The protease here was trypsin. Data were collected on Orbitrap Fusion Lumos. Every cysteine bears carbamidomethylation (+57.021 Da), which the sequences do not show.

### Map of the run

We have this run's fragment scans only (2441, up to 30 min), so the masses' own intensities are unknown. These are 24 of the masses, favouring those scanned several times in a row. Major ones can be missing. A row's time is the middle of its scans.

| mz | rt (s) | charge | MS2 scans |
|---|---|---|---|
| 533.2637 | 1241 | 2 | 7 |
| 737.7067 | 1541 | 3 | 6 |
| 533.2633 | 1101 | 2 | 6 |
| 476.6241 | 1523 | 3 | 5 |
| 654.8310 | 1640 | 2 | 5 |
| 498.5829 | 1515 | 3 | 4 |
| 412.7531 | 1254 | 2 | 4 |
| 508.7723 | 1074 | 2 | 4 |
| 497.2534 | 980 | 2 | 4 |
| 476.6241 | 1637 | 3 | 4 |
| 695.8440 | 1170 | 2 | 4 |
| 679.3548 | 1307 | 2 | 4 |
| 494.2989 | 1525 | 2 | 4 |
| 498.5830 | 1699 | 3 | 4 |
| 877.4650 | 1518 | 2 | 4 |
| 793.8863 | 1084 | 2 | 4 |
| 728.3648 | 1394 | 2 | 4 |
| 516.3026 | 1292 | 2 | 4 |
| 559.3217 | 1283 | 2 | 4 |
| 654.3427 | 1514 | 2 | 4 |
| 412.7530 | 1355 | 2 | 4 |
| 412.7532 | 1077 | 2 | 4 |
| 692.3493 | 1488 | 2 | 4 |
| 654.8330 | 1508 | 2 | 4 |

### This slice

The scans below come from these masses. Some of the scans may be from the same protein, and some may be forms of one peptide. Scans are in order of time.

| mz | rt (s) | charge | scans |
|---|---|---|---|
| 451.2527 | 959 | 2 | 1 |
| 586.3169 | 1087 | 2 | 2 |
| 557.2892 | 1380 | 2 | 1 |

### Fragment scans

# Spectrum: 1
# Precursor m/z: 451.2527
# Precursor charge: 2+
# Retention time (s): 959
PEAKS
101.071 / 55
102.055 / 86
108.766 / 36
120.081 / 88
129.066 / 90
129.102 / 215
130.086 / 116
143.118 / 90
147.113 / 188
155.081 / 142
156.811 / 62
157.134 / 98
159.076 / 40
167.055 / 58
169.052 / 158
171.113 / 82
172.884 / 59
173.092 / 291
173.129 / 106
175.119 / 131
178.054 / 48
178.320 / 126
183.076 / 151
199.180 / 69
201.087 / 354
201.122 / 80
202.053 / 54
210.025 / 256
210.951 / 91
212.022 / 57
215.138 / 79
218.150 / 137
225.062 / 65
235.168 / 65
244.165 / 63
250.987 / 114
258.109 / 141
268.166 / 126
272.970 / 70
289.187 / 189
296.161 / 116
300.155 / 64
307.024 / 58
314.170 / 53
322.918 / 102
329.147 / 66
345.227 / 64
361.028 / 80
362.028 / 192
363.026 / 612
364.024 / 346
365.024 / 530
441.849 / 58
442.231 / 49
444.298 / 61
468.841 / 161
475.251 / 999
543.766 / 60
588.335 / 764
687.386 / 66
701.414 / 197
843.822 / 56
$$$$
Likeliest peptide: EAILGEAAK
Estimated probability: 0.90
Assigned peaks:
102.055 a1
129.102 y1-H2O
130.086 y1-NH3
143.118 internal LG-CO
147.113 y1
171.113 internal LG
173.092 a2
183.076 b2-H2O
201.087 b2
201.122 y2-NH3
218.150 y2
258.109 internal GEA
289.187 y3
296.161 b3-H2O
300.155 internal LGE
314.170 b3
329.147 internal GEAA
475.251 y5
588.335 y6
701.414 y7

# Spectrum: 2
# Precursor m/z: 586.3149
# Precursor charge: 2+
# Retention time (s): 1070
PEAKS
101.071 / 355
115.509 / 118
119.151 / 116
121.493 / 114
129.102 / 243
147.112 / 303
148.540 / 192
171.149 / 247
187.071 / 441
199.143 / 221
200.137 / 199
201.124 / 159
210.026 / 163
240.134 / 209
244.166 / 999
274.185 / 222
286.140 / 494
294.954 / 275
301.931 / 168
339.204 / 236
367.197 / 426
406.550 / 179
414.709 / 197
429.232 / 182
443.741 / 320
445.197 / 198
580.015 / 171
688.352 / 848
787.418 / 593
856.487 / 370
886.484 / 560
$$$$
Likeliest peptide: EGVVVTEVDPK
Estimated probability: 0.99
Assigned peaks:
129.102 y1-H2O
147.112 y1
171.149 internal VV-CO
187.071 b2
199.143 internal VV
201.124 internal VT
244.166 y2
286.140 b3
367.197 b4-H2O
429.232 internal VVTE
443.741 y8(2+)
688.352 y6
787.418 y7
886.484 y8

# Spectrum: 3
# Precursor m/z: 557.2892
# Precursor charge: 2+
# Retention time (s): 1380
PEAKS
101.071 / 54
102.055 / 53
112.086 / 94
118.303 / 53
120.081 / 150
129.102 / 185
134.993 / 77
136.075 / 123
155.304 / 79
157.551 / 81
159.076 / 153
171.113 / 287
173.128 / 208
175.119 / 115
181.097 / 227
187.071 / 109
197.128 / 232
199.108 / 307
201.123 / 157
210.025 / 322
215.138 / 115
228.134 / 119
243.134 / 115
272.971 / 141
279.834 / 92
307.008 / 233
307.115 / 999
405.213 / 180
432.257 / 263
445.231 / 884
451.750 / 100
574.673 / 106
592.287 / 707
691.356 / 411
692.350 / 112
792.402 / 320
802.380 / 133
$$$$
Likeliest peptide: (-17.03)-QIPTVCGSLR
Estimated probability: 0.99
Assigned peaks:
101.071 imm. Q
112.086 imm. R-NH3
175.119 y1
197.128 a2
405.213 b4-H2O
432.257 y4
445.231 y8(2+)
592.287 y5
691.356 y6
792.402 y7

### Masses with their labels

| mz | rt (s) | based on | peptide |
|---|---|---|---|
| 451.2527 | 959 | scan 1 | EAILGEAAK |
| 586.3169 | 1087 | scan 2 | EGVVVTEVDPK |
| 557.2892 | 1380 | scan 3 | (-17.03)-QIPTVCGSLR |